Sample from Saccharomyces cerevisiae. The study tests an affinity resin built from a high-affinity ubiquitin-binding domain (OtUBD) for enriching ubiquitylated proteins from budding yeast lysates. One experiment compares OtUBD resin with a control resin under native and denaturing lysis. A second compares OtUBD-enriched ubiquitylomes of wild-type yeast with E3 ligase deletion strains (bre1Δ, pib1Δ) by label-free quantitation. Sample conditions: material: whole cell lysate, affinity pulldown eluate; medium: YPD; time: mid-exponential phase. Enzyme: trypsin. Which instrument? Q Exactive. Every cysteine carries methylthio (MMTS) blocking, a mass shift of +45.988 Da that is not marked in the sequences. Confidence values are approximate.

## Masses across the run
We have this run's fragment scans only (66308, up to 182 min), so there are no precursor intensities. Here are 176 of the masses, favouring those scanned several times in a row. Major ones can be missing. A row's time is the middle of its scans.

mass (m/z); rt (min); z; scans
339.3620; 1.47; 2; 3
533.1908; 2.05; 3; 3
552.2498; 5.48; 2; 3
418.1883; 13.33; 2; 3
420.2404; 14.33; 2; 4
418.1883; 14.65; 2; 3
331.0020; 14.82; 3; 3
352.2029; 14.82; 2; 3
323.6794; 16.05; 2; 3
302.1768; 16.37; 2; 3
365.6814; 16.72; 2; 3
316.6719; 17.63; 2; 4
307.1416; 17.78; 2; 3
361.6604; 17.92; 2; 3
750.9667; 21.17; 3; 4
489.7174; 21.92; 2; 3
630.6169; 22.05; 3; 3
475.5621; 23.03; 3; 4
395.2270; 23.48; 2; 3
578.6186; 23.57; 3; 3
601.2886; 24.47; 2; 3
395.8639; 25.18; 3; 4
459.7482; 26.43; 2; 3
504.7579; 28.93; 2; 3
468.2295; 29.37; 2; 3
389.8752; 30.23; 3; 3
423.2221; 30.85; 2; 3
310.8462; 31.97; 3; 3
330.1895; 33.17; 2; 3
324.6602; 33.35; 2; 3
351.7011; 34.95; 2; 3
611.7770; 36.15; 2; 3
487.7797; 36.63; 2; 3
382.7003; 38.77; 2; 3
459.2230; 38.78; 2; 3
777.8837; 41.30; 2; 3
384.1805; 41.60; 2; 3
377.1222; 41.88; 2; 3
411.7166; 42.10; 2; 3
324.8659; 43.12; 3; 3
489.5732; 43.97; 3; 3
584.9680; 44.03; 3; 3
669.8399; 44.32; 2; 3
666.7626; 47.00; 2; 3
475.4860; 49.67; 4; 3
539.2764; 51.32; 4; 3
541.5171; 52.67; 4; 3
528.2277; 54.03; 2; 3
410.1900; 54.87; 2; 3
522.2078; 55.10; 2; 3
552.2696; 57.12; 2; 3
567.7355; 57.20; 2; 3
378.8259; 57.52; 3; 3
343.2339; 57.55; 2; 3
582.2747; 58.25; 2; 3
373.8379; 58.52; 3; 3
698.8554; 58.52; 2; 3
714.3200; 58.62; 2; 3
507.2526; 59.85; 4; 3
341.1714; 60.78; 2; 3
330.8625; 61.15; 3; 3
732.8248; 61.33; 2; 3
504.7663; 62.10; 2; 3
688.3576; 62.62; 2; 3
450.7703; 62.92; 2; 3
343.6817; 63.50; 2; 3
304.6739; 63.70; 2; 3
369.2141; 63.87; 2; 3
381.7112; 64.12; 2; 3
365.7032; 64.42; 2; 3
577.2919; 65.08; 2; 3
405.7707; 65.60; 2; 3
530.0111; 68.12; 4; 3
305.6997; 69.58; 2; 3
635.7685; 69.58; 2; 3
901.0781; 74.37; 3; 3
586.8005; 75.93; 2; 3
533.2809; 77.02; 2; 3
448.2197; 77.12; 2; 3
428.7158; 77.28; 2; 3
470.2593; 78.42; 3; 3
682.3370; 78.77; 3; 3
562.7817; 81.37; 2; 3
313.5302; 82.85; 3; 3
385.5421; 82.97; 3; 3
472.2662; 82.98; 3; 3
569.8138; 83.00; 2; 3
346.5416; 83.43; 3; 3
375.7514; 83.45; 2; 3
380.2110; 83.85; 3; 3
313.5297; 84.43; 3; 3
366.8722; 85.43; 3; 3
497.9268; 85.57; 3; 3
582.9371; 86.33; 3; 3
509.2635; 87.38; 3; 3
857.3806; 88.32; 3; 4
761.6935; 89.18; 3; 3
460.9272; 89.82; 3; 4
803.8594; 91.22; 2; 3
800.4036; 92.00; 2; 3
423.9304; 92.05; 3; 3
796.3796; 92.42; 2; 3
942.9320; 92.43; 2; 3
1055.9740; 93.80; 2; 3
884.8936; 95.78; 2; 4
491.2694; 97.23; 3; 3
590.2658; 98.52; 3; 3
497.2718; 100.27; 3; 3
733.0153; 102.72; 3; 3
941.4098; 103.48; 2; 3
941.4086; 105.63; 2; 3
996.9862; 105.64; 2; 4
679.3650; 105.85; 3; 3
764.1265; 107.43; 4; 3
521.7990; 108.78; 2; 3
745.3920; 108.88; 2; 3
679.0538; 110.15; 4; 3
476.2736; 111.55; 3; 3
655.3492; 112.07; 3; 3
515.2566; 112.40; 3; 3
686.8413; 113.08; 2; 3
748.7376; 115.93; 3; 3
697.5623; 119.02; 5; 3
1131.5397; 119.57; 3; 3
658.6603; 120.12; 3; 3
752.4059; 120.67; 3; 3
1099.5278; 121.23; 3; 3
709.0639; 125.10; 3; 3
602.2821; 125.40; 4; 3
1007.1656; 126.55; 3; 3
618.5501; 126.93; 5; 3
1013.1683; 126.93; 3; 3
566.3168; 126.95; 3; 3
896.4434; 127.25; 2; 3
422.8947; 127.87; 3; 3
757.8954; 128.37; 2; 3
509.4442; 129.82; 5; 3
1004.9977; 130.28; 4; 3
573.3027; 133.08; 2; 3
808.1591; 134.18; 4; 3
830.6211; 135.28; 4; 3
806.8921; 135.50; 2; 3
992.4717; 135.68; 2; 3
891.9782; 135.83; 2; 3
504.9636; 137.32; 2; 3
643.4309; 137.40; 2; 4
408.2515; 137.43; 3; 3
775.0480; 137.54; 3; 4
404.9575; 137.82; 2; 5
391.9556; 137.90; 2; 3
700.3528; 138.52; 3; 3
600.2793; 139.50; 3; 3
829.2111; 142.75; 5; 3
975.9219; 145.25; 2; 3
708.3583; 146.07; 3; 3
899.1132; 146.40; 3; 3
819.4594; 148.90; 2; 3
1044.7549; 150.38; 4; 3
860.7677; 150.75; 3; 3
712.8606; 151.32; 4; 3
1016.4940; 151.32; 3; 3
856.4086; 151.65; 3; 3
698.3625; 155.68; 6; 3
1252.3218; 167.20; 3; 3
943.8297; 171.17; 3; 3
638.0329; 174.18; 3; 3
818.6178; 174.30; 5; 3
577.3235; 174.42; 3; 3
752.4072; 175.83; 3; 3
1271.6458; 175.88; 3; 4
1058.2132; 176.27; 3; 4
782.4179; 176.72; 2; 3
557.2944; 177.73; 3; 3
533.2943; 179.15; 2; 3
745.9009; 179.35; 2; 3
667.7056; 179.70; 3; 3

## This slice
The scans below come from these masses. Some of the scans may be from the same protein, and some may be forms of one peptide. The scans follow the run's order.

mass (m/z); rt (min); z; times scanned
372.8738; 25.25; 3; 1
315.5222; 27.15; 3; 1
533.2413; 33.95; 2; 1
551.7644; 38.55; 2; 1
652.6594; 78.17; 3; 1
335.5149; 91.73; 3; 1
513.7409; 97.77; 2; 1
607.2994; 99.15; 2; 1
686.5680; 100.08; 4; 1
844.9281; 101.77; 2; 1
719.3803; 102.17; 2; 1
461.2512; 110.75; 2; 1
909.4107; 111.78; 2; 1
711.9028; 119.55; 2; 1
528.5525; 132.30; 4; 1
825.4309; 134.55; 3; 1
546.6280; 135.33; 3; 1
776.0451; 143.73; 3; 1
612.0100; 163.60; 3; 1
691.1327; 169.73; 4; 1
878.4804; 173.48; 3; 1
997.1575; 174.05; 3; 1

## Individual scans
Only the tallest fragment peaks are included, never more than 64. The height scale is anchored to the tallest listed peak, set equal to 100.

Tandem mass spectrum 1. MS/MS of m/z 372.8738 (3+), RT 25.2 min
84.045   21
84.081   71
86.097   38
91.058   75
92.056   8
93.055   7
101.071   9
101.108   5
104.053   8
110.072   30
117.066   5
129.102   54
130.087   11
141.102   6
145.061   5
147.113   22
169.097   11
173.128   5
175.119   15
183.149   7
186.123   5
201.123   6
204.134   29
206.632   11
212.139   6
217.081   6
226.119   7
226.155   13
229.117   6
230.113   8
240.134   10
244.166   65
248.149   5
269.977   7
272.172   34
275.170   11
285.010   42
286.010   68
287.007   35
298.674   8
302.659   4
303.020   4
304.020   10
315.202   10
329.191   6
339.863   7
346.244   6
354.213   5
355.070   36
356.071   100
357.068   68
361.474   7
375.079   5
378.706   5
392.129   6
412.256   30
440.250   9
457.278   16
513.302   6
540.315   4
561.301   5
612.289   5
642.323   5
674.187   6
Candidates, best first:
1. KVTQM[Oxidation]TPAPK, probability 99%
Protein: Large ribosomal subunit protein eL36B (RPL36B, O14455)
Peaks accounted for: immonium Q-NH3 (84.05); immonium K-NH3 (84.08); immonium Q (101.07); a1 (101.11); immonium M (104.05); y1-H2O (129.10); y1-NH3 (130.09); y1 (147.11); y4++ (206.63); y2-H2O (226.16); y2 (244.17); y5-H2O++ (248.15); b5++ (302.66); y3 (315.20); y4 (412.26); b4-NH3 (440.25); b4 (457.28); y5 (513.30); b5-CH4SO (540.32); y6-H2O (642.32)

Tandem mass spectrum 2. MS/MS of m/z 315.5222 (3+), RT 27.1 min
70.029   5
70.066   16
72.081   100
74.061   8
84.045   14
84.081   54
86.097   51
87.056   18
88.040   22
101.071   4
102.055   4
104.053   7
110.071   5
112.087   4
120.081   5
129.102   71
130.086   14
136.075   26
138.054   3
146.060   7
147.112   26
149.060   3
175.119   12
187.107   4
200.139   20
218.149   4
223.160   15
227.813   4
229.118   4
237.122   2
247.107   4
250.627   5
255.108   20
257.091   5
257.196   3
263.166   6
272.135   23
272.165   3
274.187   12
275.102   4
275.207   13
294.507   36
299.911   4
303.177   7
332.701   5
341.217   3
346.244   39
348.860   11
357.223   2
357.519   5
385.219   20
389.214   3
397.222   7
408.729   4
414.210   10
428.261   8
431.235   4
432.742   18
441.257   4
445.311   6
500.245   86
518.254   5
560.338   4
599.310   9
Candidates, best first:
1. DRLDVAKK, probability 99%
Protein: ATP-dependent permease PDR12 (PDR12, Q02785)
Peaks accounted for: immonium V (72.08); y1++ (74.06); immonium K-NH3 (84.08); immonium L/I (86.10); a1 (88.04); immonium R-NH3 (112.09); y1-H2O (129.10); y1-NH3 (130.09); y1 (147.11); int. AK (200.14); y4++ (223.16); int. LD (229.12); b4++ (250.63); b2-NH3 (255.11); y2-H2O (257.20); b2 (272.14); y2 (275.21); y3 (346.24); a3 (357.22); b3 (385.22); y4 (445.31); b4 (500.25); y5 (560.34); b5 (599.31)

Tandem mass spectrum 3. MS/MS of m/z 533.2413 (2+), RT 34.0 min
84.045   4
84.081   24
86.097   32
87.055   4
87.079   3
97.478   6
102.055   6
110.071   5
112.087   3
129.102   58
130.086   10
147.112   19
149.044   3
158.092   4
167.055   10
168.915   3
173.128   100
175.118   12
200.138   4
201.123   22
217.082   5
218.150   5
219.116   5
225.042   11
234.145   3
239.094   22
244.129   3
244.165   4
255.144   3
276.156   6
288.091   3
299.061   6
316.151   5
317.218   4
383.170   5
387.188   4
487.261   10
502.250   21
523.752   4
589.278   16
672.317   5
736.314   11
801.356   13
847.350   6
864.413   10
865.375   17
Candidates, best first:
1. SLEM[Oxidation]SPEEK, probability 99%
Protein: Trehalose synthase complex regulatory subunit TPS3 (TPS3, P38426)
Peaks accounted for: immonium E-H2O (84.05); immonium K-NH3 (84.08); immonium L/I (86.10); immonium E (102.06); y1-H2O (129.10); y1-NH3 (130.09); y1 (147.11); a2 (173.13); b2 (201.12); y2 (276.16); y3-H2O (387.19); y4 (502.25); y5 (589.28); y6-CH4SO (672.32); y6 (736.31); y7-CH4SO (801.36); y7-H2O (847.35)

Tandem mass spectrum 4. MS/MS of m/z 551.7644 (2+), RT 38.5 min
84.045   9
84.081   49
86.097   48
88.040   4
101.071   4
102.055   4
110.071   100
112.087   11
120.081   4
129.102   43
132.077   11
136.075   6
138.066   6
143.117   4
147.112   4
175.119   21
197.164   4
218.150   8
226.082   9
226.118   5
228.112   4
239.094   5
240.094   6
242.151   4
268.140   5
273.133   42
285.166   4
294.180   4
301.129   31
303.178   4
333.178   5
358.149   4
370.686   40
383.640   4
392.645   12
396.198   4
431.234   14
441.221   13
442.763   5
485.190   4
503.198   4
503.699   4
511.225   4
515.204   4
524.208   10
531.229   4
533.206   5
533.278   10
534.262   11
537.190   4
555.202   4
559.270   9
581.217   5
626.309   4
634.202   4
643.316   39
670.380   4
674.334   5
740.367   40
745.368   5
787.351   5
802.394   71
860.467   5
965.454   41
Candidates, best first:
1. HYGAWQGQR, probability 98%
Protein: Phosphoglycerate mutase 3 (GPM3, Q12326)
Peaks accounted for: immonium Q-NH3 (84.05); immonium Q (101.07); immonium H (110.07); immonium R-NH3 (112.09); immonium Y (136.08); y1 (175.12); a2 (273.13); y2-H2O (285.17); b2 (301.13); y2 (303.18); b3 (358.15); y5 (674.33); y6 (745.37); y7 (802.39); y8 (965.45)

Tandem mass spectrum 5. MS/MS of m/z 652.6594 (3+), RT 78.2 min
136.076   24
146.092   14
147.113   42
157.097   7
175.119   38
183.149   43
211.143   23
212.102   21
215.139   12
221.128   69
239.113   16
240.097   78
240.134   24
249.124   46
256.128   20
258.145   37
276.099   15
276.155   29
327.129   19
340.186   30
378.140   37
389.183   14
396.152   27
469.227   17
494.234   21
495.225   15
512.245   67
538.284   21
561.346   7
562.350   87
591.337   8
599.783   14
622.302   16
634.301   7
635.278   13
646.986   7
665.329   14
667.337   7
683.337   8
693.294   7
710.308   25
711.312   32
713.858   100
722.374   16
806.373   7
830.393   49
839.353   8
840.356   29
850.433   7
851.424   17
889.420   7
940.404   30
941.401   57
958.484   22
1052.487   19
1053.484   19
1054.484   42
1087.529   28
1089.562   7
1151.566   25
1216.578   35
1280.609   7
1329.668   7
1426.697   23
Candidates, best first:
1. QQSSVPLEEKYEYVEK, probability 99%
Protein: ATP-dependent permease PDR12 (PDR12, Q02785)
Peaks accounted for: immonium Y (136.08); y1 (147.11); int. PL-CO (183.15); int. PL (211.14); b2-H2O (239.11); b2-NH3 (240.10); y2-H2O (258.15); y2 (276.16); b3-NH3 (327.13); int. PLE (340.19); int. PLEE (469.23); b5-H2O (512.25); y4 (538.28); y9-H2O++ (599.78); p-NH3+++ (646.99); y10++ (665.33); y5 (667.34); y11++ (713.86); b7-H2O (722.37); y6 (830.39); y14++ (850.43); b8-H2O (851.42); y7 (958.48); y8 (1087.53); y9 (1216.58); y10 (1329.67); y11 (1426.70)

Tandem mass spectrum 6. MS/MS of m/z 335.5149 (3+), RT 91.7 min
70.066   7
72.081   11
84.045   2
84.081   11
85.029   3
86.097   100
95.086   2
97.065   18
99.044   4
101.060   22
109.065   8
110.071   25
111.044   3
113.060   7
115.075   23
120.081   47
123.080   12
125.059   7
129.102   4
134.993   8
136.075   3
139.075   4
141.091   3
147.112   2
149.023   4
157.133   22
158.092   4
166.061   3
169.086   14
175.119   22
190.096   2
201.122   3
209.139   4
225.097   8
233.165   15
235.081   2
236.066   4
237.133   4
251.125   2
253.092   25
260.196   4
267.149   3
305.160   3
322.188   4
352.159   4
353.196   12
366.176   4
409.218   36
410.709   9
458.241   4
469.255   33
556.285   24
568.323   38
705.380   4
Candidates, best first:
1. ALDHVFFR, probability 99%
Protein: Nucleolar complex-associated protein 3 (NOC3, Q07896)
Peaks accounted for: immonium V (72.08); immonium L/I (86.10); immonium H (110.07); immonium F (120.08); a2 (157.13); y1-NH3 (158.09); y1 (175.12); int. HV-CO (209.14); int. DH-CO (225.10); int. HV (237.13); int. DH (253.09); y2-NH3 (305.16); y2 (322.19); int. DHV (352.16); y5++ (353.20); int. LDH (366.18); y6++ (410.71); y7-H2O++ (458.24); y3 (469.26); y4 (568.32); y5 (705.38)

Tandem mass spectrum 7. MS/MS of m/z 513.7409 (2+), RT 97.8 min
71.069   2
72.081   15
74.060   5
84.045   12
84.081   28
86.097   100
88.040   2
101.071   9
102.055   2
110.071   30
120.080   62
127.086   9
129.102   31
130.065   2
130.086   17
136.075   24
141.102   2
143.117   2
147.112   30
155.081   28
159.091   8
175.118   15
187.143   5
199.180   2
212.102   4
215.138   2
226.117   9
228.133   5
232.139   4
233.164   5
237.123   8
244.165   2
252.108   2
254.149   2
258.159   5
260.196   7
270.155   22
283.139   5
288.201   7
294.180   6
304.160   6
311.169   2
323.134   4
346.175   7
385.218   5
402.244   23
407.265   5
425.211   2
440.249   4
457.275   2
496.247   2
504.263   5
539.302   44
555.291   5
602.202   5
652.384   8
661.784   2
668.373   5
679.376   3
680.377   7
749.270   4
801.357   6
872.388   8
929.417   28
Candidates, best first:
1. PGAGCTSFLK, probability 55%
2. PGAGCSTFLK, probability 35%
More than one sequence is compatible with the scan.
Peaks accounted for (first sequence): immonium T (74.06); immonium K-NH3 (84.08); immonium L/I (86.10); immonium F (120.08); a2 (127.09); y1-H2O (129.10); y1-NH3 (130.09); y1 (147.11); b2 (155.08); b3 (226.12); y2 (260.20); b4 (283.14); y3 (407.27); b7-H2O (602.20); b8-H2O (749.27); y7 (801.36); y8 (872.39); y9 (929.42)

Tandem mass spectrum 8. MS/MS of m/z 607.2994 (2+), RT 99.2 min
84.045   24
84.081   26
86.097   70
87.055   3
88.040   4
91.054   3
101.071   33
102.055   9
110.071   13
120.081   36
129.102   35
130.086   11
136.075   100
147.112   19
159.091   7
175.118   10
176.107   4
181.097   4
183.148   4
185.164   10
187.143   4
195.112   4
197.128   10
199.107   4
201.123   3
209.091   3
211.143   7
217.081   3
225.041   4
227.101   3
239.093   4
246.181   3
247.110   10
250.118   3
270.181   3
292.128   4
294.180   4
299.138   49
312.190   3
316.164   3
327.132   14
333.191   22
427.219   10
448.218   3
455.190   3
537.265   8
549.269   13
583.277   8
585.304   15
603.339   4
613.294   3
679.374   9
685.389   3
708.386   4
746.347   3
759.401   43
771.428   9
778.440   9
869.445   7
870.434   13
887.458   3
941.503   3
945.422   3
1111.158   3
Candidates, best first:
1. YYQPITDWK, probability 99%
Protein: Target of rapamycin complex 1 subunit KOG1 (KOG1, P38873)
Peaks accounted for: immonium Q-NH3 (84.05); immonium K-NH3 (84.08); immonium L/I (86.10); immonium D (88.04); immonium Q (101.07); y1-H2O (129.10); y1-NH3 (130.09); immonium Y (136.08); y1 (147.11); immonium W (159.09); int. PI-CO (183.15); int. PI (211.14); int. TD (217.08); int. YQ (292.13); int. PIT-H2O (294.18); a2 (299.14); int. PIT (312.19); y2-NH3 (316.16); b2 (327.13); y2 (333.19); int. PITD (427.22); y3 (448.22); b3 (455.19); y4 (549.27); int. PITDW (613.29); y6 (759.40); y7-H2O (869.45); y7-NH3 (870.43); y7 (887.46)

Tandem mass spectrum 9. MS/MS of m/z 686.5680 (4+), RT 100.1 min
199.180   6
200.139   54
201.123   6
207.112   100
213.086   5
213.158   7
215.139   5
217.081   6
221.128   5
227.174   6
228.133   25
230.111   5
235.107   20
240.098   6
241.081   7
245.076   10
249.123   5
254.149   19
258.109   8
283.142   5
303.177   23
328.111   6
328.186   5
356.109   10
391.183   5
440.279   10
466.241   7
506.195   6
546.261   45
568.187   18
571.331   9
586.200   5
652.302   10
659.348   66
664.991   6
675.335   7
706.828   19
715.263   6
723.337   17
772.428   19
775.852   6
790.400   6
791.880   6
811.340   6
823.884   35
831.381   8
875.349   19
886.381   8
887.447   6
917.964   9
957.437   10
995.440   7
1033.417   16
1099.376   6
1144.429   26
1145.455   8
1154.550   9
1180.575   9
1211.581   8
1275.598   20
Candidates, best first:
1. AYQEDETFLPHHGPSM[Oxidation]DLLNEQR, probability 90%
Protein: Serine/threonine-protein kinase PSK1 (PSK1, P31374)
Peaks accounted for: int. LL-CO (199.18); int. LN-CO (200.14); a2 (207.11); int. ED-CO (217.08); int. TF-CO (221.13); int. LL (227.17); int. LN (228.13); int. QE-CO (230.11); b2 (235.11); int. QE-H2O (240.10); int. ED (245.08); int. TF (249.12); int. QE (258.11); y2 (303.18); y4 (546.26); y5 (659.35); y12++ (706.83); y6 (772.43); y14++ (823.88); y7 (887.45); y11 (1275.60)

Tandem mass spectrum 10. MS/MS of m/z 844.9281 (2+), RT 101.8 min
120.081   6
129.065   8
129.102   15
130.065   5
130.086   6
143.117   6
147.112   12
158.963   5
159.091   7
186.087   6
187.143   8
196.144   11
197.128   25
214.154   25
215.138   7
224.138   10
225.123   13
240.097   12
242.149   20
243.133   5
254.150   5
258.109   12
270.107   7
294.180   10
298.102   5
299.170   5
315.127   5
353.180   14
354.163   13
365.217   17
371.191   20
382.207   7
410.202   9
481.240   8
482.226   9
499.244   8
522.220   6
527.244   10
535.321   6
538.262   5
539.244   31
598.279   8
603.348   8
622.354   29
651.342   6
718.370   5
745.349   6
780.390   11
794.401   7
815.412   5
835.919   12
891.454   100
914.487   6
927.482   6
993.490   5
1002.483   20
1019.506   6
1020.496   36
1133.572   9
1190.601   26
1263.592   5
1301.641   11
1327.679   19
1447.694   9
Candidates, best first:
1. QLEQGIEPGDSGIAFK, probability 99%
Protein: ATP-dependent permease PDR12 (PDR12, Q02785)
Peaks accounted for: immonium F (120.08); y1-H2O (129.10); y1-NH3 (130.09); y1 (147.11); int. QG (186.09); a2 (214.15); int. LE-CO (215.14); b2-H2O (224.14); b2-NH3 (225.12); int. EQ-H2O (240.10); b2 (242.15); int. LE (243.13); int. EQ (258.11); int. PGD (270.11); y2 (294.18); int. QGI (299.17); int. EQG (315.13); b3-H2O (353.18); b3-NH3 (354.16); y3 (365.22); b3 (371.19); b4-H2O (481.24); b4-NH3 (482.23); b4 (499.24); int. PGDSGI (527.24); y5 (535.32); b5-H2O (538.26); b5-NH3 (539.24); y6 (622.35); b6-H2O (651.34); b7-H2O (780.39); y8 (794.40); p-H2O++ (835.92); y9 (891.45); y10-H2O (1002.48); y10 (1020.50); y11 (1133.57); y12 (1190.60); y13-NH3 (1301.64); y14 (1447.69)

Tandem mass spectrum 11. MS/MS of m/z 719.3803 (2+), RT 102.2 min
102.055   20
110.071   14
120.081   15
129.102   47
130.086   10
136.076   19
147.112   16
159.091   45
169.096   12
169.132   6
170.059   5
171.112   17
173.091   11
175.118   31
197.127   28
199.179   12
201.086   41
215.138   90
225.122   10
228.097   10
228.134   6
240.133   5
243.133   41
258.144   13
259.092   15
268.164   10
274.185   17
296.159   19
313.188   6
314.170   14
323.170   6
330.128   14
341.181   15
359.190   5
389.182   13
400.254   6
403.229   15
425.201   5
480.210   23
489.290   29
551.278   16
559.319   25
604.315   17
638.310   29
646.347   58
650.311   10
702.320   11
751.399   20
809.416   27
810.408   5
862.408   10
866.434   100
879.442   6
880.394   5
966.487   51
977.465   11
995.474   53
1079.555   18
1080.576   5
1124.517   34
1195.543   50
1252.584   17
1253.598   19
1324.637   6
Candidates, best first:
1. IGSTLSQLSFQEK, probability 99%
Protein: Protein kinase-like protein SCY1 (SCY1, P53009)
Peaks accounted for: immonium E (102.06); immonium F (120.08); y1-H2O (129.10); y1-NH3 (130.09); y1 (147.11); b2 (171.11); b3-H2O (240.13); b3 (258.14); b4-H2O (341.18); b4 (359.19); y4 (551.28); y5 (638.31); y6 (751.40); y7-NH3 (862.41); y7 (879.44); y8 (966.49); y9 (1079.56)

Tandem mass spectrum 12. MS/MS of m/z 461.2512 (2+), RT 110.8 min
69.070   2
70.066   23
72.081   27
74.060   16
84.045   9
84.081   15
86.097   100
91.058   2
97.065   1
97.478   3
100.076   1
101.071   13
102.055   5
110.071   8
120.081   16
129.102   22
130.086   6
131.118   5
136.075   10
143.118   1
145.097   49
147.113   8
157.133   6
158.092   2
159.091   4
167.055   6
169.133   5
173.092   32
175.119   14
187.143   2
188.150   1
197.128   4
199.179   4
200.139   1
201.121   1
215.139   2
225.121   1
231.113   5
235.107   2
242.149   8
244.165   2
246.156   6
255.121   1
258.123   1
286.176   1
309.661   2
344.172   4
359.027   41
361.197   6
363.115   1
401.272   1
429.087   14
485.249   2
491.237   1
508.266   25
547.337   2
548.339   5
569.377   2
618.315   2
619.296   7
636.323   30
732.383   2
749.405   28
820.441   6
Candidates, best first:
1. TALQFWR, probability 99%
Protein: ATP-dependent permease PDR12 (PDR12, Q02785)
Peaks accounted for: a1 (74.06); immonium Q-NH3 (84.05); immonium L/I (86.10); immonium Q (101.07); immonium F (120.08); a2 (145.10); y1-NH3 (158.09); immonium W (159.09); b2 (173.09); y1 (175.12); int. LQ (242.15); b3 (286.18); y2-NH3 (344.17); y2 (361.20); y3-NH3 (491.24); y3 (508.27); y4-H2O (618.32); y4-NH3 (619.30); y4 (636.32); y5-NH3 (732.38); y5 (749.41); y6 (820.44)

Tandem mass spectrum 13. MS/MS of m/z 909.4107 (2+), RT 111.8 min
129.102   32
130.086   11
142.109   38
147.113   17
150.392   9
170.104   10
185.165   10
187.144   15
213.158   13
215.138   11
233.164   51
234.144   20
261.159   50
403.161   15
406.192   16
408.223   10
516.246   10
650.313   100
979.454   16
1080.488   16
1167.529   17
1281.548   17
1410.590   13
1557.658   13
Candidates, best first:
1. IFFENSTSNQPFGDSK, probability 90%
Protein: Target of rapamycin complex 1 subunit KOG1 (KOG1, P38873)
Peaks accounted for: y1-H2O (129.10); y1-NH3 (130.09); y1 (147.11); a2 (233.16); y2 (234.14); b2 (261.16); y4 (406.19); b3 (408.22); y6 (650.31); y9 (979.45); y10 (1080.49); y11 (1167.53); y12 (1281.55); y13 (1410.59); y14 (1557.66)

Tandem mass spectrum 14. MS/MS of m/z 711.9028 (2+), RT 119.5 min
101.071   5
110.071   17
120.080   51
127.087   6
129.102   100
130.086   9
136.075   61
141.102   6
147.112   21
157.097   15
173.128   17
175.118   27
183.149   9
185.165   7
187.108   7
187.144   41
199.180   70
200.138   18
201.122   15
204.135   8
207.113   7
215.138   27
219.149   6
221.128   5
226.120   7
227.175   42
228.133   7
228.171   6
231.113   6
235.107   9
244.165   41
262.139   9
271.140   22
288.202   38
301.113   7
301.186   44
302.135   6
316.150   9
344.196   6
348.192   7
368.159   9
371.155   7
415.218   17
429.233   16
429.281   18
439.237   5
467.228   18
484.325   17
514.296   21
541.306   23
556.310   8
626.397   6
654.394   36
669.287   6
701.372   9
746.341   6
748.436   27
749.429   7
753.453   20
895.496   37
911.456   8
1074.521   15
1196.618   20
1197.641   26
Candidates, best first:
1. LLSDVFGYVKPGK, probability 99%
Protein: ATP-dependent permease PDR12 (PDR12, Q02785)
Peaks accounted for: immonium F (120.08); y1-H2O (129.10); y1-NH3 (130.09); immonium Y (136.08); y1 (147.11); y2-NH3 (187.11); a2 (199.18); y2 (204.14); b2 (227.18); y3 (301.19); int. SDV (302.14); int. LSD (316.15); int. FGY (368.16); int. LSDV (415.22); b4 (429.23); y4 (429.28); int. VFGY (467.23); y7 (748.44); y8 (895.50); y11 (1196.62)

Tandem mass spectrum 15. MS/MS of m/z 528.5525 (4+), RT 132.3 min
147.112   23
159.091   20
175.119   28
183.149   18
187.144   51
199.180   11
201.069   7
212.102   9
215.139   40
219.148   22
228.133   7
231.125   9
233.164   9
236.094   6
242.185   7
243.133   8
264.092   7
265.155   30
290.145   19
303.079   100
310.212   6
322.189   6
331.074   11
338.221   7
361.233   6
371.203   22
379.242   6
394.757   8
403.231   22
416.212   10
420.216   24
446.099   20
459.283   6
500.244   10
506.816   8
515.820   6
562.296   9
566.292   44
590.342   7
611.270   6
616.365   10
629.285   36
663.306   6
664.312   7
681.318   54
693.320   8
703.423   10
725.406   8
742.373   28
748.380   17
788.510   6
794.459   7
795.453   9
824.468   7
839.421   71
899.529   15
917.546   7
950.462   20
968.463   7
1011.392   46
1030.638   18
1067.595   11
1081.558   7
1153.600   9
Candidates, best first:
1. LKHPNILTLIEPLEEHSK, probability 99%
Protein: Protein kinase-like protein SCY1 (SCY1, P53009)
Peaks accounted for: y1 (147.11); b2 (242.19); b3-H2O (361.23); y3 (371.20); b3 (379.24); y7++ (420.22); b8++ (459.28); y4 (500.24); b9-H2O++ (506.82); b9++ (515.82); b5 (590.34); y5-H2O (611.27); y5 (629.29); int. PLEEHS (693.32); b6 (703.42); y6 (742.37); y7 (839.42); b8-H2O (899.53); b8 (917.55); y8-H2O (950.46); y8 (968.46); b9 (1030.64); y9 (1081.56)

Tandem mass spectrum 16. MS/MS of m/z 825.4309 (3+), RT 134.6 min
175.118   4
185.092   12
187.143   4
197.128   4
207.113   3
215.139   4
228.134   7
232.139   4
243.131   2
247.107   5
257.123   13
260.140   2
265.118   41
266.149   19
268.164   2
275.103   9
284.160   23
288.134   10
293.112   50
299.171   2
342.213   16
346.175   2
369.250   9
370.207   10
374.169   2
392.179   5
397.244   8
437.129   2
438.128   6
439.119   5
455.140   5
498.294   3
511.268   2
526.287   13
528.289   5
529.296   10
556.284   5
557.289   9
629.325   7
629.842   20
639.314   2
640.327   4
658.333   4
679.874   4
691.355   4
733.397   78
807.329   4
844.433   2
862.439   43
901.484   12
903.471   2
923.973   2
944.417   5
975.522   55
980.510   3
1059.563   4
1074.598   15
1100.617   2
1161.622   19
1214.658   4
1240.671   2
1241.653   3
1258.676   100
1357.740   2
Candidates, best first:
1. INMGVITGDM[Oxidation]LVNAKPLPASFNR, probability 90%
Protein: ATP-dependent permease PDR12 (PDR12, Q02785)
Peaks accounted for: y1 (175.12); b2 (228.13); y6++ (346.18); y6 (691.36); y8 (901.48); y17++ (923.97); y18++ (980.51); y10 (1100.62); y11 (1214.66)

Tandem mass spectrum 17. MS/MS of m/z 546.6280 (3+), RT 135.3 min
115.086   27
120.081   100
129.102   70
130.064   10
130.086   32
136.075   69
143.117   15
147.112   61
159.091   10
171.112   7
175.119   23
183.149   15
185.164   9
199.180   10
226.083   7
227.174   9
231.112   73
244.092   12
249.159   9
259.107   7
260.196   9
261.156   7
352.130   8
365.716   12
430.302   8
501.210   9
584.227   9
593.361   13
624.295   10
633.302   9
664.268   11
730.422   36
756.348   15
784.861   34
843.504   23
Candidates, best first:
1. QFENYLLHYGIIK, probability 99%
Protein: Protein kinase-like protein SCY1 (SCY1, P53009)
Peaks accounted for: immonium F (120.08); y1-H2O (129.10); y1-NH3 (130.09); immonium Y (136.08); int. GI-CO (143.12); y1 (147.11); int. GI (171.11); int. LL-CO (199.18); int. EN-H2O (226.08); int. LL (227.17); int. EN (244.09); b2-NH3 (259.11); y2 (260.20); y6++ (365.72); y4 (430.30); b4-H2O (501.21); y5 (593.36); b10-H2O++ (624.30); b10++ (633.30); b5-H2O (664.27); y6 (730.42); y7 (843.50)

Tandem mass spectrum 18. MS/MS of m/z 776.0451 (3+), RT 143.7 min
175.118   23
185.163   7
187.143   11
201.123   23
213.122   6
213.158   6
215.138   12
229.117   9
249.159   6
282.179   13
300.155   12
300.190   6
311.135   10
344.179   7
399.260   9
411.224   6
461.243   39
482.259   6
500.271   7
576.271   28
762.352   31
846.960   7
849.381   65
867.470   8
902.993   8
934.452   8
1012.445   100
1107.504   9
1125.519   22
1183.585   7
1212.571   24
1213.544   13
Candidates, best first:
1. VSLVEAQAMNASIYSWDNATR, probability 99%
Protein: ATP-dependent permease PDR12 (PDR12, Q02785)
Peaks accounted for: y1 (175.12); int. LV-CO (185.16); int. SL (201.12); int. LV (213.16); int. VE (229.12); b3-H2O (282.18); int. VEA (300.16); b3 (300.19); b4 (399.26); y4 (461.24); y5 (576.27); y6 (762.35); y7 (849.38); y8 (1012.45); y9-H2O (1107.50); y9 (1125.52); b12-H2O (1183.59); y10 (1212.57)

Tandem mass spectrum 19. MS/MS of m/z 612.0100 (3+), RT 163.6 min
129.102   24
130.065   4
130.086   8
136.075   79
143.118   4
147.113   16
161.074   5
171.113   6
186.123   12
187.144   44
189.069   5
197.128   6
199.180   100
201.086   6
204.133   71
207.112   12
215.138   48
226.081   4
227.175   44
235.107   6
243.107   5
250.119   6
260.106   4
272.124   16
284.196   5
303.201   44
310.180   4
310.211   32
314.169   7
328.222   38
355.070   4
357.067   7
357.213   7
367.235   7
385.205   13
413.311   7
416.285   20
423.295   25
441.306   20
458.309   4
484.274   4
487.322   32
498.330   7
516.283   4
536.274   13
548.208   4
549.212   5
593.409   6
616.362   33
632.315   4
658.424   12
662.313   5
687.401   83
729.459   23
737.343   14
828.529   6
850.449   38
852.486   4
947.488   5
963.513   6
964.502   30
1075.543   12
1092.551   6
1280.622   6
Candidates, best first:
1. IITLLGMQNYAEALVGK, probability 99%
Protein: ATP-dependent permease PDR12 (PDR12, Q02785)
Peaks accounted for: y1-H2O (129.10); y1-NH3 (130.09); immonium Y (136.08); int. LG-CO (143.12); y1 (147.11); int. GM-CO (161.07); int. LG (171.11); y2-H2O (186.12); int. IT-CO (187.14); int. GM (189.07); int. IT-H2O (197.13); a2 (199.18); int. AE (201.09); y2 (204.13); int. YA-CO (207.11); int. IT (215.14); b2 (227.18); int. YA (235.11); int. QN (243.11); int. MQ (260.11); int. AEA (272.12); int. LLG (284.20); y3 (303.20); b3-H2O (310.21); int. EAL (314.17); b3 (328.22); int. AEAL (385.21); a4 (413.31); y4 (416.29); b4-H2O (423.30); b4 (441.31); y5 (487.32); y6 (616.36); y7 (687.40); y9-NH3 (947.49); y9 (964.50); y10-NH3 (1075.54); y12 (1280.62)

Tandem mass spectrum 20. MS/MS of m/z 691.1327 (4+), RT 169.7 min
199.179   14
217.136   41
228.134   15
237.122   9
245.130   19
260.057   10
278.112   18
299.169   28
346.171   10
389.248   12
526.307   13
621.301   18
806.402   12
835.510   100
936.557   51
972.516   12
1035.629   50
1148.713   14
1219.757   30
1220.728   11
Candidates, best first:
1. LMYNVSPFTYVVQALVTPLVHNKK, probability 90%
Protein: ATP-dependent permease PDR12 (PDR12, Q02785)
Peaks accounted for: a2 (217.14); int. VQ (228.13); b2 (245.13); int. YN (278.11); int. VQA (299.17); int. PFT (346.17); y3 (389.25); y4 (526.31); b5 (621.30); y7 (835.51); y8 (936.56); y9 (1035.63); y10 (1148.71); y11 (1219.76)

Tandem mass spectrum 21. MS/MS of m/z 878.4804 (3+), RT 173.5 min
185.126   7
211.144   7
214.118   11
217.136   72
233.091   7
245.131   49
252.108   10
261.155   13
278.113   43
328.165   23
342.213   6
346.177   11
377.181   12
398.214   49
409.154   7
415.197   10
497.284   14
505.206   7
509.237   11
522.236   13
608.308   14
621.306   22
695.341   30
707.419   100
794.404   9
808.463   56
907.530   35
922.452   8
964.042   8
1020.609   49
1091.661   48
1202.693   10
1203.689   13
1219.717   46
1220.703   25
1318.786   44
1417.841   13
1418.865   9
Compared with scan 20, the neutral mass is about 128.08 Da lighter. The peaks in common include scan 20's b2 and b5. Shifted by that mass: scan 20's y4 to 398.21 (y3 here), y7 to 707.42 (y6 here), y8 to 808.46 (y7 here), y9 to 907.53 (y8 here), y10 to 1020.61 (y9 here).
Candidates, best first:
1. LMYNVSPFTYVVQALVTPLVHNK, probability 99%
Protein: ATP-dependent permease PDR12 (PDR12, Q02785)
Peaks accounted for: int. AL (185.13); int. PL (211.14); int. NV (214.12); a2 (217.14); b2 (245.13); int. HN (252.11); y2 (261.16); int. YN (278.11); int. PFT-H2O (328.17); int. PFT (346.18); int. YNV (377.18); y3 (398.21); int. MYN (409.15); y4 (497.28); b4-NH3 (505.21); int. PFTY (509.24); b4 (522.24); int. PFTYV (608.31); b5 (621.31); y6 (707.42); y7 (808.46); y8 (907.53); y9 (1020.61); y10 (1091.66); y11-NH3 (1202.69); y11-NH3 isotope (1203.69); y11 (1219.72); y12 (1318.79); y13 (1417.84)

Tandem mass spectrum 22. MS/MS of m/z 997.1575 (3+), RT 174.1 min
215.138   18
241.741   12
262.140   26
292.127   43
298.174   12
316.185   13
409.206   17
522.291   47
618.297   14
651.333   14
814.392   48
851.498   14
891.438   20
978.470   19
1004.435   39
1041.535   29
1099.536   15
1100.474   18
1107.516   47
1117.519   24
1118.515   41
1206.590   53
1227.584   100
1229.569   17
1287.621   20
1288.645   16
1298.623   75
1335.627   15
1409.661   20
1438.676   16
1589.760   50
Candidates, best first:
1. TATNMVNNSAIVAIYQAGENIYELFDK, probability 99%
Protein: ATP-dependent permease PDR12 (PDR12, Q02785)
Peaks accounted for: y2 (262.14); int. YQ (292.13); y3 (409.21); y4 (522.29); b6 (618.30); y5 (651.33); y6 (814.39); b10 (1004.44); y8 (1041.54); b11-H2O (1099.54); b11 (1117.52); y10 (1227.58); b13 (1287.62); y11 (1298.62); y12-NH3 (1409.66); y13 (1589.76)

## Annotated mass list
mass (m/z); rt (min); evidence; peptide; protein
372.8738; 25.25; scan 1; KVTQM[Oxidation]TPAPK; RPL36B
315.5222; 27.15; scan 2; DRLDVAKK; PDR12
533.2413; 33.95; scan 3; SLEM[Oxidation]SPEEK; TPS3
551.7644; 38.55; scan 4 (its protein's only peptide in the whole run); HYGAWQGQR; GPM3 (rests on one peptide)
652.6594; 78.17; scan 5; QQSSVPLEEKYEYVEK; PDR12
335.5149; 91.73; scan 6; ALDHVFFR; NOC3
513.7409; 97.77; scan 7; PGAGCTSFLK (uncertain); -
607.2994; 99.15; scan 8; YYQPITDWK; KOG1
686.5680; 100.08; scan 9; AYQEDETFLPHHGPSM[Oxidation]DLLNEQR; PSK1
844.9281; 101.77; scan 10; QLEQGIEPGDSGIAFK; PDR12
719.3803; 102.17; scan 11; IGSTLSQLSFQEK; SCY1
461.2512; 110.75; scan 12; TALQFWR; PDR12
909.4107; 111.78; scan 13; IFFENSTSNQPFGDSK; KOG1
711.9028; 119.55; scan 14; LLSDVFGYVKPGK; PDR12
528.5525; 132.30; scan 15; LKHPNILTLIEPLEEHSK; SCY1
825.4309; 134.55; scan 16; INMGVITGDM[Oxidation]LVNAKPLPASFNR; PDR12
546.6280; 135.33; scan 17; QFENYLLHYGIIK; SCY1
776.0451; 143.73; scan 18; VSLVEAQAMNASIYSWDNATR; PDR12
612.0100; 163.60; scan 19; IITLLGMQNYAEALVGK; PDR12
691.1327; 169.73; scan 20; LMYNVSPFTYVVQALVTPLVHNKK; PDR12
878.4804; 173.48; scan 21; LMYNVSPFTYVVQALVTPLVHNK; PDR12
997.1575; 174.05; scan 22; TATNMVNNSAIVAIYQAGENIYELFDK; PDR12

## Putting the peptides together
- Scans 2, 5, 10, 12, 14, 16, 18, 19, 20, 21 and 22: 11 peptides of ATP-dependent permease PDR12 (PDR12, Q02785). These scans cover residues 102-117, 304-324, 340-366, 465-472, 860-872, 895-917, 946-978, 1168-1174 and 1353-1376 of its 1511 residues.
- Scans 8 and 13: 2 peptides of Target of rapamycin complex 1 subunit KOG1 (KOG1, P38873). These scans cover residues 66-74 and 313-328 of its 1557 residues.
- Scans 11, 15 and 17: 3 peptides of Protein kinase-like protein SCY1 (SCY1, P53009). These scans cover residues 54-66, 94-111 and 401-413 of its 804 residues.